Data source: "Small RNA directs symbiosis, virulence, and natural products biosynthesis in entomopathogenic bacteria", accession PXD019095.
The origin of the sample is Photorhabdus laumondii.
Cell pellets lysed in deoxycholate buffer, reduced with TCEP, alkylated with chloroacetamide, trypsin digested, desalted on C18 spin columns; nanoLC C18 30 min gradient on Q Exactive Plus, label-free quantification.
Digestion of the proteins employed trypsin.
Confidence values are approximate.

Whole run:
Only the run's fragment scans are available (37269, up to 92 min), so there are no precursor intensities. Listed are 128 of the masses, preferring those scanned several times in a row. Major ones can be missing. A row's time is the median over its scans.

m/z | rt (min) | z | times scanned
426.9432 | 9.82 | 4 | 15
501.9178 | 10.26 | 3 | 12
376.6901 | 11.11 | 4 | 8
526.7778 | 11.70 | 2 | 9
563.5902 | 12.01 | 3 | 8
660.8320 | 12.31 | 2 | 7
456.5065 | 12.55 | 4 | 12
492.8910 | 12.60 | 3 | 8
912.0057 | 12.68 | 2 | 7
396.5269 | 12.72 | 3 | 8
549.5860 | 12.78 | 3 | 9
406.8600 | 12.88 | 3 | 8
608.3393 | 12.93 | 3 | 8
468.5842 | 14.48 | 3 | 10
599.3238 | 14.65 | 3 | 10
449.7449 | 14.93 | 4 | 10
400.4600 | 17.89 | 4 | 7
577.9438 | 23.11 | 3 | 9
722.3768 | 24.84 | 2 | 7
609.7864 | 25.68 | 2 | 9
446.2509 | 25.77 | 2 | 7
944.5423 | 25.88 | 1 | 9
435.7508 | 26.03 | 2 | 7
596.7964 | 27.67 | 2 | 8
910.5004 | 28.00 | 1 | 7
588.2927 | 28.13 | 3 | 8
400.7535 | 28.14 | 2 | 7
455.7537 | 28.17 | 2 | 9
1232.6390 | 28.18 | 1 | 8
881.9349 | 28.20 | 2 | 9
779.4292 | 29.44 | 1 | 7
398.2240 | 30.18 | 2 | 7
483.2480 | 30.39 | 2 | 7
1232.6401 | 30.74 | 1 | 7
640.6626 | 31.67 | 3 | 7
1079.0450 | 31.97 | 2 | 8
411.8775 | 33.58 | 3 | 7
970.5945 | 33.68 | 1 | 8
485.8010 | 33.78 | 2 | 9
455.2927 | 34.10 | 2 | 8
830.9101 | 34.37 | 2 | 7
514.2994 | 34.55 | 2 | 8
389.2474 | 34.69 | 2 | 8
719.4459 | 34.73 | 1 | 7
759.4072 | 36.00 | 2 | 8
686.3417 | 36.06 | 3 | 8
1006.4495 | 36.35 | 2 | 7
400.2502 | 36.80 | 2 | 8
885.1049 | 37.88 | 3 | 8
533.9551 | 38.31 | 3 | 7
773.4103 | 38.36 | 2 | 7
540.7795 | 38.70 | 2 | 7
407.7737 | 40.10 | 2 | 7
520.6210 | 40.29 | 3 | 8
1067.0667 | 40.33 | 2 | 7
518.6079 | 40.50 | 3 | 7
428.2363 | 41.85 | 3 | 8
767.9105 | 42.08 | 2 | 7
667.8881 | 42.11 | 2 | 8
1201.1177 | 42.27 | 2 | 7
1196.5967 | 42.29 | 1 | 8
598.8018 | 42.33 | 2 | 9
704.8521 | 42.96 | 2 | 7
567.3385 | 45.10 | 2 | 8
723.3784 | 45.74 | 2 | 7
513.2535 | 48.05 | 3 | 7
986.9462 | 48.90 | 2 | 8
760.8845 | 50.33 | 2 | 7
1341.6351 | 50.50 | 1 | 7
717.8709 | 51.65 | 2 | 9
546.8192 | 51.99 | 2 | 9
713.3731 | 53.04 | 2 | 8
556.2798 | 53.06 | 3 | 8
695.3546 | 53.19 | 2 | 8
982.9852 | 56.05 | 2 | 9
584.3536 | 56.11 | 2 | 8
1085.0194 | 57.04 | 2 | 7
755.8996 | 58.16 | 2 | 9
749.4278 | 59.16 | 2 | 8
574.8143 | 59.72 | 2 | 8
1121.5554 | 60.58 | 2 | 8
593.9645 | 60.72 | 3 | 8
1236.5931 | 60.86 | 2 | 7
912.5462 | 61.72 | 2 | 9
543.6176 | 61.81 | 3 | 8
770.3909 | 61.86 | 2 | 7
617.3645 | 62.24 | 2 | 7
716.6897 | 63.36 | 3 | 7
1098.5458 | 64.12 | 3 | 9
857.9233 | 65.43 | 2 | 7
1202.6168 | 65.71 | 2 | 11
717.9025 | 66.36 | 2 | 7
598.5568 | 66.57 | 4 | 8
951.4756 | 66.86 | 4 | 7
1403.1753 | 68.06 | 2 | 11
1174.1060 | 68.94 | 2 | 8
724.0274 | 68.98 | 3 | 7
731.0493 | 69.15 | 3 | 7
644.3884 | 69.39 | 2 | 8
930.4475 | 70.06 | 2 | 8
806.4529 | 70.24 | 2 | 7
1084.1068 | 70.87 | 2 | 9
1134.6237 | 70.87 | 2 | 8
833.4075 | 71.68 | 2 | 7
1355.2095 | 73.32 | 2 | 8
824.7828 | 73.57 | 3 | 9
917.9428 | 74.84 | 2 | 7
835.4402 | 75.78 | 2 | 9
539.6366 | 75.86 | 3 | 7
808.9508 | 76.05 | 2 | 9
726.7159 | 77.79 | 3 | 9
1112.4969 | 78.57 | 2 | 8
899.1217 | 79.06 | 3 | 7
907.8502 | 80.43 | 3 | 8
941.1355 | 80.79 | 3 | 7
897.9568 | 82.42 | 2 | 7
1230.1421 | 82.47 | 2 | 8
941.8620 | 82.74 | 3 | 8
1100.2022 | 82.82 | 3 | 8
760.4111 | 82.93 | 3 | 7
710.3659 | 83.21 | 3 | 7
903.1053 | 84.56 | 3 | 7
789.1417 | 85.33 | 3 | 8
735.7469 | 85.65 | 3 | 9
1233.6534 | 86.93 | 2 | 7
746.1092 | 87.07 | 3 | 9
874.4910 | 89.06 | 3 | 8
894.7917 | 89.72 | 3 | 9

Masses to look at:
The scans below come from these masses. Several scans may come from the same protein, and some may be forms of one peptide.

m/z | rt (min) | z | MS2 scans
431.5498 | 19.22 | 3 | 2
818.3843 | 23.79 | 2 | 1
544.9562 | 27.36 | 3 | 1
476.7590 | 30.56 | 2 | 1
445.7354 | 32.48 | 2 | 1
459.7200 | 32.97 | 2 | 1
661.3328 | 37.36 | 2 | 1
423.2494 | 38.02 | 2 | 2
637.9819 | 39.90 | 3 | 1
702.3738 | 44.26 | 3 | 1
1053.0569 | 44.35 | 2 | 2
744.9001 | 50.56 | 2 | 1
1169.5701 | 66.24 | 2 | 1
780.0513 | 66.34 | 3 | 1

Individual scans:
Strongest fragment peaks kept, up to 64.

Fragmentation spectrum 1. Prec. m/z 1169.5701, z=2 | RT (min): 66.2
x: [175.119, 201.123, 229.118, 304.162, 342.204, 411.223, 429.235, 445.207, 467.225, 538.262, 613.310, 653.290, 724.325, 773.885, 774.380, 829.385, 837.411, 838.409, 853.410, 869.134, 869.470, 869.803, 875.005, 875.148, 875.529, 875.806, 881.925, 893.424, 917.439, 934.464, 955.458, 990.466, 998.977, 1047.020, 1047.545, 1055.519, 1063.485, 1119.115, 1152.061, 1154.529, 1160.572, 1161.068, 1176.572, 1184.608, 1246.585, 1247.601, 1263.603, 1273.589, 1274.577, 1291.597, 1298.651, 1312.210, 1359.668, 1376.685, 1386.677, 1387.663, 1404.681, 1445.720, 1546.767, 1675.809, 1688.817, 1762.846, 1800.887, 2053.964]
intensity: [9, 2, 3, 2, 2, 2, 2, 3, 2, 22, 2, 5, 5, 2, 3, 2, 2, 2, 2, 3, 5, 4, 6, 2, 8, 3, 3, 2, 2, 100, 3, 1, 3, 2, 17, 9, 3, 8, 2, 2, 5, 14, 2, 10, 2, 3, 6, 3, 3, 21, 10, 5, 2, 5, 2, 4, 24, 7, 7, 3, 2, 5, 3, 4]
Peak assignments:
y1 175.12
y2 304.16
y3 467.23
y4 538.26
y5 653.29
y6 724.33
y7 837.41
y8 934.46
y9 1047.55
y10 1184.61
y11 1298.65
y12 1445.72
y13 1546.77
y13^2+ 773.89
y14 1675.81
y14^2+ 838.41
y15 1762.85
y15^2+ 881.93
y16^2+ 955.46
y17^2+ 998.98
y18^2+ 1055.52
b2 229.12
b3 342.20
b4 429.24
b8 893.42
b10 1154.53
b11 1291.60
b12 1404.68
b16 1800.89
y8-NH3 917.44
y17-NH3^2+ 990.47
b4-H2O 411.22
b11-H2O 1273.59
b11-NH3 1274.58
b12-H2O 1386.68
b12-NH3 1387.66
a2 201.12
a11 1263.60
a12 1376.69
precursor-H2O^2+ 1160.57
precursor-NH3^2+ 1161.07
y13^2+ isotope 774.38
Putative peptide: LDLSFSETFNHIPLADAYER
P(correct): 99%

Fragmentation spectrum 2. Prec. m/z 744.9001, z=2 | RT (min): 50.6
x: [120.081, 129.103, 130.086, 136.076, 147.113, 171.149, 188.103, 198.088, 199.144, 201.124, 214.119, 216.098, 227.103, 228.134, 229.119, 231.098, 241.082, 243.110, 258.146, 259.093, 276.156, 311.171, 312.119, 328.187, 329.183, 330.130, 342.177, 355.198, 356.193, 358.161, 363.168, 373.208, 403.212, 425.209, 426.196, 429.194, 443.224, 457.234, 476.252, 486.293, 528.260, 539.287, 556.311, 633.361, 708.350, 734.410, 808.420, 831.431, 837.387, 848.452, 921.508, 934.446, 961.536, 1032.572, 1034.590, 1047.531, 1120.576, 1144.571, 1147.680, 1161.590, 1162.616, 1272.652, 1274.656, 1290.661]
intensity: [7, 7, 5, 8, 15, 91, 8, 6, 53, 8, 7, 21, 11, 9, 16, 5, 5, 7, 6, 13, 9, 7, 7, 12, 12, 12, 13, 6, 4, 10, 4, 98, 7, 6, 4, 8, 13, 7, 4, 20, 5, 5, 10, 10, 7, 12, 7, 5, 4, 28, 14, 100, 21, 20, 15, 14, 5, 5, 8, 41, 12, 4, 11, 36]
Peak assignments:
y1 147.11
y2 276.16
y3 373.21
y4 486.29
y5 633.36
y6 734.41
y7 848.45
y8 961.54
y9 1032.57
y11 1290.66
b2 199.14
b3 328.19
b4 457.23
y1-H2O 129.10
y1-NH3 130.09
y2-H2O 258.15
y3-H2O 355.20
y7-NH3 831.43
y11-H2O 1272.65
a2 171.15
internal VE-CO 201.12
internal PE 227.10
internal LN 228.13
internal VE 229.12
internal EE-CO 231.10
internal EE-H2O 241.08
internal EE 259.09
internal EEA-H2O 312.12
internal EEA 330.13
internal VEE 358.16
internal NTF 363.17
internal VEEA 429.19
internal LNTF 476.25
immonium F 120.08
Putative peptide: VVEEALNTFLPEK
P(correct): 99%
Likely also present: NTLNLPETGFPMR [z=2] - b2 216.10, b3 329.18, y3 403.21, b4 443.22, b5 556.31, y6 708.35, y7 837.39, y8 934.45, y9 1047.53, y11 1274.66

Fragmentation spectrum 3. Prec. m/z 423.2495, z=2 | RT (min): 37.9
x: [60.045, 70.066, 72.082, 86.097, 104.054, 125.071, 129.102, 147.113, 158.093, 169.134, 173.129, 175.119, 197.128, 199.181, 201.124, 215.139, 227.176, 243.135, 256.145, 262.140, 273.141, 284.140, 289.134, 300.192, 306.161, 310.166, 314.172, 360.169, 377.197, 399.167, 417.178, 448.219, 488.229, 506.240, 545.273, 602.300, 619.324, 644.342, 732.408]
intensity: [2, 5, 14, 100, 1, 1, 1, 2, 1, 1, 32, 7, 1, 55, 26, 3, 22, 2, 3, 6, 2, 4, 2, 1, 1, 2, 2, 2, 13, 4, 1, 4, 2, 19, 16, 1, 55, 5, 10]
Peak assignments:
y1 175.12
y2 306.16
y3 377.20
y4 506.24
y5 619.32
y5^2+ 310.17
y6 732.41
b2 227.18
y1-NH3 158.09
y2-NH3 289.13
y3-NH3 360.17
y4-H2O 488.23
y5-NH3 602.30
a2 199.18
internal LE-CO 215.14
internal LE 243.14
internal LEA 314.17
immonium L/I 86.10
immonium M 104.05
Putative peptide: LLLEAMR
P(correct): 99%
Likely also present: SLVPWDK [z=2] - y1 147.11, b2 201.12, y2 262.14, b3 300.19, y3 448.22, y4 545.27, y5 644.34

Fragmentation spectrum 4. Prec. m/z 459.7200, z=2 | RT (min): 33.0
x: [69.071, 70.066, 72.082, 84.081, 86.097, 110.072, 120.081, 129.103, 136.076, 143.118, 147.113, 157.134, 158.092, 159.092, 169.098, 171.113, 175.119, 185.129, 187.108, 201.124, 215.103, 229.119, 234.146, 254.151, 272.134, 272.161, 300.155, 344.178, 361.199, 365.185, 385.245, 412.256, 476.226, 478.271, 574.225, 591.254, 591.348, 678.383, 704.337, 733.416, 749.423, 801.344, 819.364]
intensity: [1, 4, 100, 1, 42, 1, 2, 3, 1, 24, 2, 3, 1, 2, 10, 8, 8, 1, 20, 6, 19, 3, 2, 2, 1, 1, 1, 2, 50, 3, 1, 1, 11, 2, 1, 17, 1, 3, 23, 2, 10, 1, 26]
Peak assignments:
y1 175.12
y2 361.20
y3 476.23
y4 591.25
y5 704.34
y6 819.36
b2 215.10
y1-NH3 158.09
y4-NH3 574.23
a2 187.11
internal DI-CO 201.12
internal DI 229.12
immonium V 72.08
immonium L/I 86.10
immonium W 159.09
Putative peptide: VDIDDWR
P(correct): 99%
Likely also present: AVASILMSK [z=2] - y1 147.11, b2 171.11, y2 234.15, y3 365.19, y4 478.27, y5 591.35, y6 678.38, y7 749.42

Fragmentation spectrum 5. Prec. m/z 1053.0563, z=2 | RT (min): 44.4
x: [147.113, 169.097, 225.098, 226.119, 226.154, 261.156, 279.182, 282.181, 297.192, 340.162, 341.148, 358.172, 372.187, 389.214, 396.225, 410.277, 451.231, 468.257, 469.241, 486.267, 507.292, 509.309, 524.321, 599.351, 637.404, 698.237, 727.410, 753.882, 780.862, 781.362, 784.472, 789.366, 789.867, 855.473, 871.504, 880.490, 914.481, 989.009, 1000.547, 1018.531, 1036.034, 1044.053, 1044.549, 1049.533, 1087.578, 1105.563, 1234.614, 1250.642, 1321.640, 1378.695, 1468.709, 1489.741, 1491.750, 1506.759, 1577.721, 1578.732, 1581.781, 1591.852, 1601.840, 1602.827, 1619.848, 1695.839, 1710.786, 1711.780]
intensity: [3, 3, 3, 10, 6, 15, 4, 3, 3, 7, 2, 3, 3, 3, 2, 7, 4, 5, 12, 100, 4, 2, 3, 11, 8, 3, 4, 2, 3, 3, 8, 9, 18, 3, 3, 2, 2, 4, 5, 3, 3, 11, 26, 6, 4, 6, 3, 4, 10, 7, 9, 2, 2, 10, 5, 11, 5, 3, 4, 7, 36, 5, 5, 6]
Peak assignments:
y1 147.11
y2 261.16
y3 389.21
y4 486.27
y5 599.35
y6 727.41
y7 855.47
y8 1018.53
y9 1105.56
y10 1234.61
y11 1321.64
y12 1468.71
y13 1581.78
y14 1695.84
y17^2+ 989.01
b2 226.15
b3 297.19
b4 410.28
b5 524.32
b6 637.40
b7 784.47
b8 871.50
b9 1000.55
b10 1087.58
b11 1250.64
b12 1378.70
b13 1506.76
b13^2+ 753.88
b14 1619.85
y3-NH3 372.19
y4-H2O 468.26
y4-NH3 469.24
b3-H2O 279.18
b5-NH3 507.29
b13-NH3 1489.74
b14-H2O 1601.84
b14-NH3 1602.83
a14 1591.85
precursor-H2O^2+ 1044.05
precursor-NH3^2+ 1044.55
internal PA 169.10
internal PQ 226.12
internal PAL 282.18
internal PQN 340.16
internal PALN 396.23
internal PALNL 509.31
Putative peptide: KPALNLFSESYQQLPQNK
P(correct): 99%

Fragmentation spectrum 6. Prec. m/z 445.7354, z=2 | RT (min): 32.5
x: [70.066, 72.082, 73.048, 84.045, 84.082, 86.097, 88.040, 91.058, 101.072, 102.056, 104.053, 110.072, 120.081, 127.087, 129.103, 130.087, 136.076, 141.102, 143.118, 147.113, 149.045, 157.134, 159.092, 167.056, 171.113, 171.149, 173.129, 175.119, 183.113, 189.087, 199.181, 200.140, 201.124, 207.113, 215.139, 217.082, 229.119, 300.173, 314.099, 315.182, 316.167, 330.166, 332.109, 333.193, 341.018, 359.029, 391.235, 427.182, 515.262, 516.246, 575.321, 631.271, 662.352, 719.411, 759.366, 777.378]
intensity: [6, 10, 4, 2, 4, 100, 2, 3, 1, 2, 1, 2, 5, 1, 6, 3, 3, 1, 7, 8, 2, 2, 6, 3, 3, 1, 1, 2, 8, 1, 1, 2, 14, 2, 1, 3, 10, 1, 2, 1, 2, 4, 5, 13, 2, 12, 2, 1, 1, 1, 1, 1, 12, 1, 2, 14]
Peak assignments:
y1 147.11
y2 333.19
y4 575.32
y5 662.35
y6 777.38
b2 229.12
y1-H2O 129.10
y1-NH3 130.09
y2-H2O 315.18
y2-NH3 316.17
y6-H2O 759.37
b4-H2O 427.18
a2 201.12
internal SE-CO 189.09
internal SE 217.08
internal LW 300.17
internal DSE-H2O 314.10
internal SEL 330.17
internal DSE 332.11
internal SELW 516.25
immonium E-H2O 84.05
immonium K-NH3 84.08
immonium L/I 86.10
immonium D 88.04
immonium E 102.06
immonium W 159.09
Putative peptide: LDSELWK
P(correct): 95%

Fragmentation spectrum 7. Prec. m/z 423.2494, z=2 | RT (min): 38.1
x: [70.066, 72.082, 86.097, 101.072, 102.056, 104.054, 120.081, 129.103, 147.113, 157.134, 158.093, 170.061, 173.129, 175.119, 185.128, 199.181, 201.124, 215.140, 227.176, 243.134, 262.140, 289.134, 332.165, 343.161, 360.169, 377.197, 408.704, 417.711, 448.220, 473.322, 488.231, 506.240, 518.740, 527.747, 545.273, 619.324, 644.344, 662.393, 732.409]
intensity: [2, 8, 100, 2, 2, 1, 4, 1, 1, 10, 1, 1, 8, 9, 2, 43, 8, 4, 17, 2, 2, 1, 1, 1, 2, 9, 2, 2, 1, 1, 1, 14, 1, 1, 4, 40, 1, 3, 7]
Same precursor as scan 3 and at about the same time. Recurring here: that scan's b2, y1, y3, y4, y5 and y6.
Peak assignments:
y1 175.12
y3 377.20
y4 506.24
y5 619.32
y6 732.41
b2 227.18
y1-NH3 158.09
y2-NH3 289.13
y3-NH3 360.17
y4-H2O 488.23
a2 199.18
internal LE-CO 215.14
internal LE 243.13
immonium L/I 86.10
immonium E 102.06
immonium M 104.05
Putative peptide: LLLEAMR
P(correct): 99%

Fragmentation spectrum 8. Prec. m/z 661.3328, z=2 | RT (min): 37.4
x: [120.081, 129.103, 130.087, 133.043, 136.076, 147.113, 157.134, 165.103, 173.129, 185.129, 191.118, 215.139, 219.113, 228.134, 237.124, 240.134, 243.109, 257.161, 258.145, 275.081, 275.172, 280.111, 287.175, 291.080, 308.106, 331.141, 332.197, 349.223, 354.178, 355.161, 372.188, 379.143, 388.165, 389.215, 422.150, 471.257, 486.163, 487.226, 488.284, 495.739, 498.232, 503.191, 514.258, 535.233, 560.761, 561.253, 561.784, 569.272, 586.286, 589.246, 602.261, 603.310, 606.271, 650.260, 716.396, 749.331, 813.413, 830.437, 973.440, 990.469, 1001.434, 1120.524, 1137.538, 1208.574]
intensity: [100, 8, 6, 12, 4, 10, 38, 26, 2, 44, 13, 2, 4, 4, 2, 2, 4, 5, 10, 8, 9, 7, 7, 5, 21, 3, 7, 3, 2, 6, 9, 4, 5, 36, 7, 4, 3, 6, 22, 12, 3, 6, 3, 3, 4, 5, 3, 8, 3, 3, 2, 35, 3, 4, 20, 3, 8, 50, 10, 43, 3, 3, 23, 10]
Peak assignments:
y1 147.11
y2 275.17
y3 389.22
y4 488.28
y5 603.31
y6 716.40
y7 830.44
y8 990.47
y8^2+ 495.74
y9 1137.54
y9^2+ 569.27
y10 1208.57
b2 185.13
b3 332.20
b5 606.27
y1-H2O 129.10
y1-NH3 130.09
y2-H2O 257.16
y2-NH3 258.15
y3-NH3 372.19
y4-NH3 471.26
y5-NH3 586.29
y7-NH3 813.41
y8-NH3 973.44
y8-NH3^2+ 487.23
y9-NH3^2+ 560.76
b5-NH3 589.25
a2 157.13
internal AF-CO 191.12
internal AF 219.11
internal NL 228.13
internal NQ 243.11
internal C[Carbamidomethyl]N 275.08
internal FC[Carbamidomethyl]-CO 280.11
internal FC[Carbamidomethyl] 308.11
internal AFC[Carbamidomethyl] 379.14
internal C[Carbamidomethyl]NL 388.17
internal FC[Carbamidomethyl]N 422.15
internal C[Carbamidomethyl]NLD 503.19
internal FC[Carbamidomethyl]NL 535.23
immonium F 120.08
immonium C(cam) 133.04
y9-NH3^2+ isotope 561.25
Putative peptide: LAFC[Carbamidomethyl]NLDVNQK
P(correct): 99%

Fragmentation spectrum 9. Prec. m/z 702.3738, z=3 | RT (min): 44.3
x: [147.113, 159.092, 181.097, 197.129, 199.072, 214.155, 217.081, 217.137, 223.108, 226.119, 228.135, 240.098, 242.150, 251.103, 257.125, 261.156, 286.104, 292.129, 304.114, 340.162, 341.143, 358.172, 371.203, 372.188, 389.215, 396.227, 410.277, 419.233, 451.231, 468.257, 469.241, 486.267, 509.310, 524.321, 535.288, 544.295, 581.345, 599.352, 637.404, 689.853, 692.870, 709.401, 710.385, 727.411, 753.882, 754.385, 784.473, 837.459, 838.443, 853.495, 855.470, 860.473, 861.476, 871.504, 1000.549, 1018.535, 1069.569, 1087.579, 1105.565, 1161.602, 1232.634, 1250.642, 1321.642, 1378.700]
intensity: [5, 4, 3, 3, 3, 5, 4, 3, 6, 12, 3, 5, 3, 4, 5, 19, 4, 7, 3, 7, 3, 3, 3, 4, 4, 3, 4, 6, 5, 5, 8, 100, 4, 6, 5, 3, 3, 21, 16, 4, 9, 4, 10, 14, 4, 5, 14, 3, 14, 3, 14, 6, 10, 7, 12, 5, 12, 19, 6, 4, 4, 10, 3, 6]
Same neutral mass as scan 5, at another charge and at about the same time. Recurring here: scan 5's y3, y4, y5, y6, y7, y8, y9 and y11.
Peak assignments:
y1 147.11
y2 261.16
y3 389.22
y4 486.27
y5 599.35
y6 727.41
y7 855.47
y8 1018.54
y9 1105.57
y11 1321.64
b4 410.28
b5 524.32
b6 637.40
b7 784.47
b8 871.50
b9 1000.55
b10 1087.58
b10^2+ 544.30
b11 1250.64
b12 1378.70
b12^2+ 689.85
b13^2+ 753.88
y3-H2O 371.20
y3-NH3 372.19
y4-H2O 468.26
y4-NH3 469.24
y6-NH3 710.39
y7-NH3 838.44
b4-NH3^2+ 197.13
b8-H2O 853.50
b10-H2O 1069.57
b10-H2O^2+ 535.29
b11-H2O 1232.63
internal SE-H2O 199.07
internal QL-CO 214.16
internal SE 217.08
internal SY-CO 223.11
internal PQ 226.12
internal LN 228.14
internal QL 242.15
internal SY 251.10
internal QQ 257.13
internal SES-H2O 286.10
internal YQ 292.13
internal SES 304.11
internal PQN 340.16
internal PALN 396.23
internal PALNL 509.31
b13^2+ isotope 754.39
Putative peptide: KPALNLFSESYQQLPQNK
P(correct): 99%

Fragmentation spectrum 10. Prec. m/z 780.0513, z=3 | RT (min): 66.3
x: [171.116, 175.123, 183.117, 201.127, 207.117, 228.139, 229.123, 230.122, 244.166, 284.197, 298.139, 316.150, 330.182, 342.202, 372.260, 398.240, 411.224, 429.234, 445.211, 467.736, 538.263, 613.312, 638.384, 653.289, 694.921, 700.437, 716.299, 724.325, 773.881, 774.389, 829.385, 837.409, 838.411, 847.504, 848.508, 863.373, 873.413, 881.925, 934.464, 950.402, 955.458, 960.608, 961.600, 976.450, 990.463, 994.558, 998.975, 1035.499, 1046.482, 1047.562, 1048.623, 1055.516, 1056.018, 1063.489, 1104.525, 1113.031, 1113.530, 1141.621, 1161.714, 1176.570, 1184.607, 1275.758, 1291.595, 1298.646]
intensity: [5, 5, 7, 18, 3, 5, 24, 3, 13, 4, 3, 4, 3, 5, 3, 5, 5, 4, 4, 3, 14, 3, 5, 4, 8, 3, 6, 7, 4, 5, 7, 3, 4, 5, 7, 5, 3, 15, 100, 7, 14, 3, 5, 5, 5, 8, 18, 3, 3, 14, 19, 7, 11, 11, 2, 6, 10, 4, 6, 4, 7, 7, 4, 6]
The same neutral mass as scan 1, in a different charge state and at about the same time. Recurring here: that scan's y10, y11, y13^2+, y14^2+, y15^2+, y16^2+, y17^2+ and y18^2+.
Peak assignments:
y4 538.26
y5 653.29
y6 724.33
y7 837.41
y8 934.46
y8^2+ 467.74
y10 1184.61
y11 1298.65
y13^2+ 773.88
y14^2+ 838.41
y15^2+ 881.93
y16^2+ 955.46
y17^2+ 998.98
y18^2+ 1055.52
y19^2+ 1113.03
b3 342.20
b4 429.23
b11 1291.60
y15-NH3^2+ 873.41
y17-NH3^2+ 990.46
y19-NH3^2+ 1104.53
b4-H2O 411.22
internal LS-H2O 183.12
internal LS 201.13
internal DL 229.12
internal DLS-H2O 298.14
internal DLS 316.15
internal DL isotope 230.12
y13^2+ isotope 774.39
y18^2+ isotope 1056.02
y19^2+ isotope 1113.53
Putative peptide: LDLSFSETFNHIPLADAYER
P(correct): 99%
Likely also present: GILNLSLFSQLKPK [z=2] - b2 171.12, y2 244.17, b3 284.20, y3 372.26, b4 398.24, y6 700.44, y7 847.50

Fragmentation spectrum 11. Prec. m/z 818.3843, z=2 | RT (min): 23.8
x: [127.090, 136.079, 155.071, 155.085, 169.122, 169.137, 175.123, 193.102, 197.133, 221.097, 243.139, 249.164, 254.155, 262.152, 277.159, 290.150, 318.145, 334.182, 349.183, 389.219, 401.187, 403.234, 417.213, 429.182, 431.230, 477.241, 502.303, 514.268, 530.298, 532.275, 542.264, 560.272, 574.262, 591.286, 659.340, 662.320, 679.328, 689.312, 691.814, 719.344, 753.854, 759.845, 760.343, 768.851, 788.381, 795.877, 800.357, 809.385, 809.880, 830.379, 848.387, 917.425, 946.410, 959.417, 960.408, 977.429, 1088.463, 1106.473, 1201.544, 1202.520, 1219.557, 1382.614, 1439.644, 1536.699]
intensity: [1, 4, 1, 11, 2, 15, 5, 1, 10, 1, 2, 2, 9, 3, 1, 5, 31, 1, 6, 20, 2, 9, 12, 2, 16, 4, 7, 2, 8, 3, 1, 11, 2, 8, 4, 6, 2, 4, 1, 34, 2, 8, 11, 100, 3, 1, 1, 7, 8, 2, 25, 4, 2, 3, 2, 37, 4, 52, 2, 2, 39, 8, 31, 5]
Peak assignments:
y2 262.15
y3 349.18
y4 477.24
y5 591.29
y6 662.32
y7 719.34
y8 848.39
y9 977.43
y10 1106.47
y11 1219.56
y12 1382.61
y12^2+ 691.81
y13 1439.64
y14 1536.70
y14^2+ 768.85
b4 417.21
b5 530.30
b6 659.34
b7 788.38
b8 917.43
y5-NH3 574.26
y8-H2O 830.38
y9-H2O 959.42
y9-NH3 960.41
y10-H2O 1088.46
y11-H2O 1201.54
y11-NH3 1202.52
y14-H2O^2+ 759.85
y14-NH3^2+ 760.34
a4 389.22
a5 502.30
precursor-H2O^2+ 809.39
precursor-NH3^2+ 809.88
internal PG-CO 127.09
internal PG 155.09
internal GY-CO 193.10
internal GY 221.10
internal LE 243.14
internal YL-CO 249.16
internal YL 277.16
internal PGY 318.15
internal GYL 334.18
internal PGYL 431.23
internal PGYLE 560.27
internal PGYLEE 689.31
Putative peptide: VPGYLEEEGANQSSR
P(correct): 99%

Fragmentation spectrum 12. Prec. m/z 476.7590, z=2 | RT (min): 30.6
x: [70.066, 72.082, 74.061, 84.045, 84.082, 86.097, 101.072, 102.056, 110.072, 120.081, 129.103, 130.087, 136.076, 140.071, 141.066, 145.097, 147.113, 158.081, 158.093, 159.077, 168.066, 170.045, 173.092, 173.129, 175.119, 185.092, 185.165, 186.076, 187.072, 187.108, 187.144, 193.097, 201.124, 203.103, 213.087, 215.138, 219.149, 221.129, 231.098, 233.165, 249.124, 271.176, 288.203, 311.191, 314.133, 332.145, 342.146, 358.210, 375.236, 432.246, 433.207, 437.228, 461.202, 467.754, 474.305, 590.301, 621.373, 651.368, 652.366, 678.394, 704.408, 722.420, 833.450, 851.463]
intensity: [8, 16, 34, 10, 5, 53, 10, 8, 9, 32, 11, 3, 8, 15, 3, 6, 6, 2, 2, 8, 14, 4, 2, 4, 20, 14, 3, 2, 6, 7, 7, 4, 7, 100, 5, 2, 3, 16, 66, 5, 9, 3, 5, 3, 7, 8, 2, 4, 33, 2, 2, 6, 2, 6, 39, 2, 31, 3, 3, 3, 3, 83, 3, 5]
Peak assignments:
y1 175.12
y2 288.20
y3 375.24
y4 474.31
y5 621.37
y5^2+ 311.19
y6 722.42
y7 851.46
b2 231.10
b3 332.15
y1-NH3 158.09
y2-NH3 271.18
y3-NH3 358.21
y6-H2O 704.41
y7-H2O 833.45
b2-H2O 213.09
b3-H2O 314.13
b4-H2O 461.20
a1 74.06
a2 203.10
precursor-H2O^2+ 467.75
internal SI-CO 173.13
internal VS 187.11
internal SI 201.12
internal TF-CO 221.13
internal TF 249.12
immonium V 72.08
immonium E-H2O 84.05
immonium L/I 86.10
immonium E 102.06
immonium F 120.08
Putative peptide: TETFVSIR
P(correct): 99%

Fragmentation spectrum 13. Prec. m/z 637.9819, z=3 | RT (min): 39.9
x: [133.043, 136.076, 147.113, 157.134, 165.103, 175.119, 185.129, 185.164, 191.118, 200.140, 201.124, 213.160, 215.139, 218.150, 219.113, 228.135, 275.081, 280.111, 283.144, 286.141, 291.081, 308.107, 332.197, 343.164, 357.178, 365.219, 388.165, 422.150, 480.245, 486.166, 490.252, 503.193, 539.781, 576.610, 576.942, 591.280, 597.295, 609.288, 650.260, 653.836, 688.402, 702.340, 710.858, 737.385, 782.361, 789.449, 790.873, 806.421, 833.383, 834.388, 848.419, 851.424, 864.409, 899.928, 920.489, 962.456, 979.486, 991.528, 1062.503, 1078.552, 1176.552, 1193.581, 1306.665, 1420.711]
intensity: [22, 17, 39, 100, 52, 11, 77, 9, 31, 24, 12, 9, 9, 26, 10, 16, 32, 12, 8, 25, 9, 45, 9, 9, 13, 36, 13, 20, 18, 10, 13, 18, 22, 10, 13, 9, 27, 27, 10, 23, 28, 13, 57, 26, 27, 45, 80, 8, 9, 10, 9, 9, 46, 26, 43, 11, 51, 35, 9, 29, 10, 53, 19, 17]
Compared with scan 8, the neutral mass is about 590.27 Da heavier. Recurring here: that scan's b2, b3 and y1. Moved by the same mass: that scan's y3 to 979.49 (y8 here), y4 to 1078.55 (y9 here), y5 to 1193.58 (y10 here), y6 to 1306.67 (y11 here), y7 to 1420.71 (y12 here).
Peak assignments:
y1 147.11
y2 218.15
y3 365.22
y4 480.25
y5 609.29
y6 737.39
y8 979.49
y8^2+ 490.25
y9 1078.55
y9^2+ 539.78
y10 1193.58
y10^2+ 597.30
y11 1306.67
y11^2+ 653.84
y12 1420.71
y12^2+ 710.86
y13^2+ 790.87
y14^2+ 864.41
y14^3+ 576.61
y15^2+ 899.93
b2 185.13
b3 332.20
b7 834.39
y2-H2O 200.14
y2-NH3 201.12
y5-H2O 591.28
y7-NH3 848.42
y8-NH3 962.46
y10-NH3 1176.55
y13-NH3^2+ 782.36
a2 157.13
internal AF-CO 191.12
internal AF 219.11
internal NL 228.14
internal C[Carbamidomethyl]N 275.08
internal FC[Carbamidomethyl]-CO 280.11
internal FC[Carbamidomethyl] 308.11
internal NLD 343.16
internal C[Carbamidomethyl]NL 388.17
internal FC[Carbamidomethyl]N 422.15
internal C[Carbamidomethyl]NLD 503.19
immonium C(cam) 133.04
y14^3+ isotope 576.94
Putative peptide: LAFC[Carbamidomethyl]NLDVNQKEDFAK
P(correct): 99%

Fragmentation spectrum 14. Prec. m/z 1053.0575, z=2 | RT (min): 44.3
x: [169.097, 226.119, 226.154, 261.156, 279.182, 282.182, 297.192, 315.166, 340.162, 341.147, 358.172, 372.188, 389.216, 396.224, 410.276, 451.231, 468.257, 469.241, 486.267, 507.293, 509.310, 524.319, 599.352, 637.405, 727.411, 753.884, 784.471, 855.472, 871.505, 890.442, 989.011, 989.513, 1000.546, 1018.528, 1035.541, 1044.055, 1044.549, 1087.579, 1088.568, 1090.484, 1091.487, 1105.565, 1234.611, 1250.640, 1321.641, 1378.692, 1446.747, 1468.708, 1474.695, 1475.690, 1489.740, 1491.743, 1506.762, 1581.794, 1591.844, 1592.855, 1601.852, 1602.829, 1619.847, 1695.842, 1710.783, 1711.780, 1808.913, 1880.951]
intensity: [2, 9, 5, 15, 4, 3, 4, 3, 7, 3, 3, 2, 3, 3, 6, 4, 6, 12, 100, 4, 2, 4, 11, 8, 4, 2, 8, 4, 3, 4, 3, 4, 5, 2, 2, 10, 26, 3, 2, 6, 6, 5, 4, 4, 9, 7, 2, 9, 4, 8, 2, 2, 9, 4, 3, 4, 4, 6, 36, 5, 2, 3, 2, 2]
Same neutral mass as scan 9, in a different charge state and at about the same time. Recurring here: that scan's y3, y4, y5, y6, y7, y8, y9 and y11.
Peak assignments:
y2 261.16
y3 389.22
y4 486.27
y5 599.35
y6 727.41
y7 855.47
y8 1018.53
y9 1105.57
y10 1234.61
y11 1321.64
y12 1468.71
y13 1581.79
y14 1695.84
y15 1808.91
y17^2+ 989.01
b2 226.15
b3 297.19
b4 410.28
b5 524.32
b6 637.41
b7 784.47
b8 871.51
b9 1000.55
b10 1087.58
b11 1250.64
b12 1378.69
b13 1506.76
b13^2+ 753.88
b14 1619.85
y3-NH3 372.19
y4-H2O 468.26
y4-NH3 469.24
b3-H2O 279.18
b5-NH3 507.29
b13-NH3 1489.74
b14-NH3 1602.83
a14 1591.84
precursor-H2O^2+ 1044.06
precursor-NH3^2+ 1044.55
internal PA 169.10
internal PQ 226.12
internal PAL 282.18
internal PQN 340.16
internal PALN 396.22
internal PALNL 509.31
y17^2+ isotope 989.51
b10 isotope 1088.57
a14 isotope 1592.86
Putative peptide: KPALNLFSESYQQLPQNK
P(correct): 99%

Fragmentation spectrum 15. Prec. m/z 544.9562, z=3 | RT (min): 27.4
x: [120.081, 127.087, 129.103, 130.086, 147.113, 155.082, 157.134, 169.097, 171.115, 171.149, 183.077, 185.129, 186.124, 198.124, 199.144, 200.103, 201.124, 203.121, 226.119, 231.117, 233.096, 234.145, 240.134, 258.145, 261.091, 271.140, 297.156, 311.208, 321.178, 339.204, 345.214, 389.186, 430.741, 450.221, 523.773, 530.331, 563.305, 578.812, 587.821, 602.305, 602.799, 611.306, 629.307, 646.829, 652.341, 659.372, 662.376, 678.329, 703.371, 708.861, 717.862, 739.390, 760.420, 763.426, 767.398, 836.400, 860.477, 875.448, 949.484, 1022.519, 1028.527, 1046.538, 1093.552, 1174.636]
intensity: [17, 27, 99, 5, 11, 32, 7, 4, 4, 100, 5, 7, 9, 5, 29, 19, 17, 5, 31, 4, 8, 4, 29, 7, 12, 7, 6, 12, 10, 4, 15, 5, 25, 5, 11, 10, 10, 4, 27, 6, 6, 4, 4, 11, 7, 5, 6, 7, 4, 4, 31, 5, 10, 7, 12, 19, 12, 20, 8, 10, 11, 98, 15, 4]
Peak assignments:
y1 147.11
y2 234.15
y3 321.18
y4 450.22
y5 563.31
y6 678.33
y8 836.40
y9 949.48
y10 1046.54
y10^2+ 523.77
y11 1174.64
y11^2+ 587.82
y12^2+ 652.34
y13^2+ 717.86
y14^2+ 767.40
b2 199.14
y1-H2O 129.10
y1-NH3 130.09
y10-H2O 1028.53
y11-H2O^2+ 578.81
y13-H2O^2+ 708.86
a2 171.15
internal LG 171.12
internal VM-CO 203.12
internal VM 231.12
internal ME-CO 233.10
internal EK-H2O 240.13
internal EK 258.15
internal ME 261.09
internal MEK 389.19
Putative peptide: VVMEKPLGTDLESSK
P(correct): 99%

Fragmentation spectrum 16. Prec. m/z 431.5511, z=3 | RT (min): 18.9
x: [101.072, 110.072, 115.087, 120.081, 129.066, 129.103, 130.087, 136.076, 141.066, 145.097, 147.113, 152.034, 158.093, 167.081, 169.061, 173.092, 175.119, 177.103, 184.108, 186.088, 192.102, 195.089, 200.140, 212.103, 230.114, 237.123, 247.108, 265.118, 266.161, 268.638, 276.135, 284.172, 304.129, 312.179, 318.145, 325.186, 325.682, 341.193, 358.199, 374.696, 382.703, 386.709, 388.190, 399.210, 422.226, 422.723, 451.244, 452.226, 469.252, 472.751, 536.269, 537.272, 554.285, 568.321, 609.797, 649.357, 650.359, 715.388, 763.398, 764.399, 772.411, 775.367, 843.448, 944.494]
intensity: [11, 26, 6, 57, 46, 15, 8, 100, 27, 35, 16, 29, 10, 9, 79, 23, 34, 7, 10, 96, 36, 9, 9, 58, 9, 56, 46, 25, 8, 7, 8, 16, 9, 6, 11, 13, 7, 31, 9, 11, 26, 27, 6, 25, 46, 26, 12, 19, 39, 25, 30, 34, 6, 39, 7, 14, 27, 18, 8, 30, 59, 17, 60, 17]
Peak assignments:
y1 147.11
y2 284.17
y3 341.19
y4 469.25
y5 568.32
y6 715.39
y6^2+ 358.20
y7 772.41
y7^2+ 386.71
y8 843.45
y8^2+ 422.23
y9 944.49
y9^2+ 472.75
y10^2+ 554.29
b2 186.09
y1-H2O 129.10
y1-NH3 130.09
y2-H2O 266.16
y4-H2O 451.24
y4-NH3 452.23
y11-NH3^2+ 609.80
b2-NH3 169.06
a2 158.09
internal AG 129.07
internal TA-CO 145.10
internal TA 173.09
internal GH 195.09
internal TAG-H2O 212.10
internal TAG 230.11
internal YT-CO 237.12
internal YT-H2O 247.11
internal YT 265.12
internal AGF 276.14
immonium Q 101.07
immonium H 110.07
immonium F 120.08
immonium Y 136.08
y8^2+ isotope 422.72
Putative peptide: GQYTAGFVQGHK
P(correct): 99%

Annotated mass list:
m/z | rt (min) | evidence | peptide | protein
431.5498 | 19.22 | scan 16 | GQYTAGFVQGHK | zwf
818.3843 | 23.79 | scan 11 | VPGYLEEEGANQSSR | zwf
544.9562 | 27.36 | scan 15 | VVMEKPLGTDLESSK | zwf
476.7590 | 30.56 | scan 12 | TETFVSIR | zwf
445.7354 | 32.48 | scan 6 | LDSELWK | zwf
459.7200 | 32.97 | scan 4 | VDIDDWR | zwf
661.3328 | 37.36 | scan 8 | LAFC[Carbamidomethyl]NLDVNQK | zwf
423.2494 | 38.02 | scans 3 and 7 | LLLEAMR | zwf
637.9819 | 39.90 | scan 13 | LAFC[Carbamidomethyl]NLDVNQKEDFAK | zwf
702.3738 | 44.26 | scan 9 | KPALNLFSESYQQLPQNK | zwf
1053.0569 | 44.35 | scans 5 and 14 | KPALNLFSESYQQLPQNK | zwf
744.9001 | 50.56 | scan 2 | VVEEALNTFLPEK | zwf
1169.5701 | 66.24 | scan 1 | LDLSFSETFNHIPLADAYER | zwf
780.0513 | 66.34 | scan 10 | LDLSFSETFNHIPLADAYER | zwf

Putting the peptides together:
- Scans 1, 2, 3, 4, 5, 6, 7, 8, 9, 10, 11, 12, 13, 14, 15 and 16: 12 peptides of Glucose-6-phosphate 1-dehydrogenase (zwf, A0A6L9JL69). These scans cover residues 61-80, 86-101, 143-157, 286-327, 354-371 and 404-430 of its 491 residues.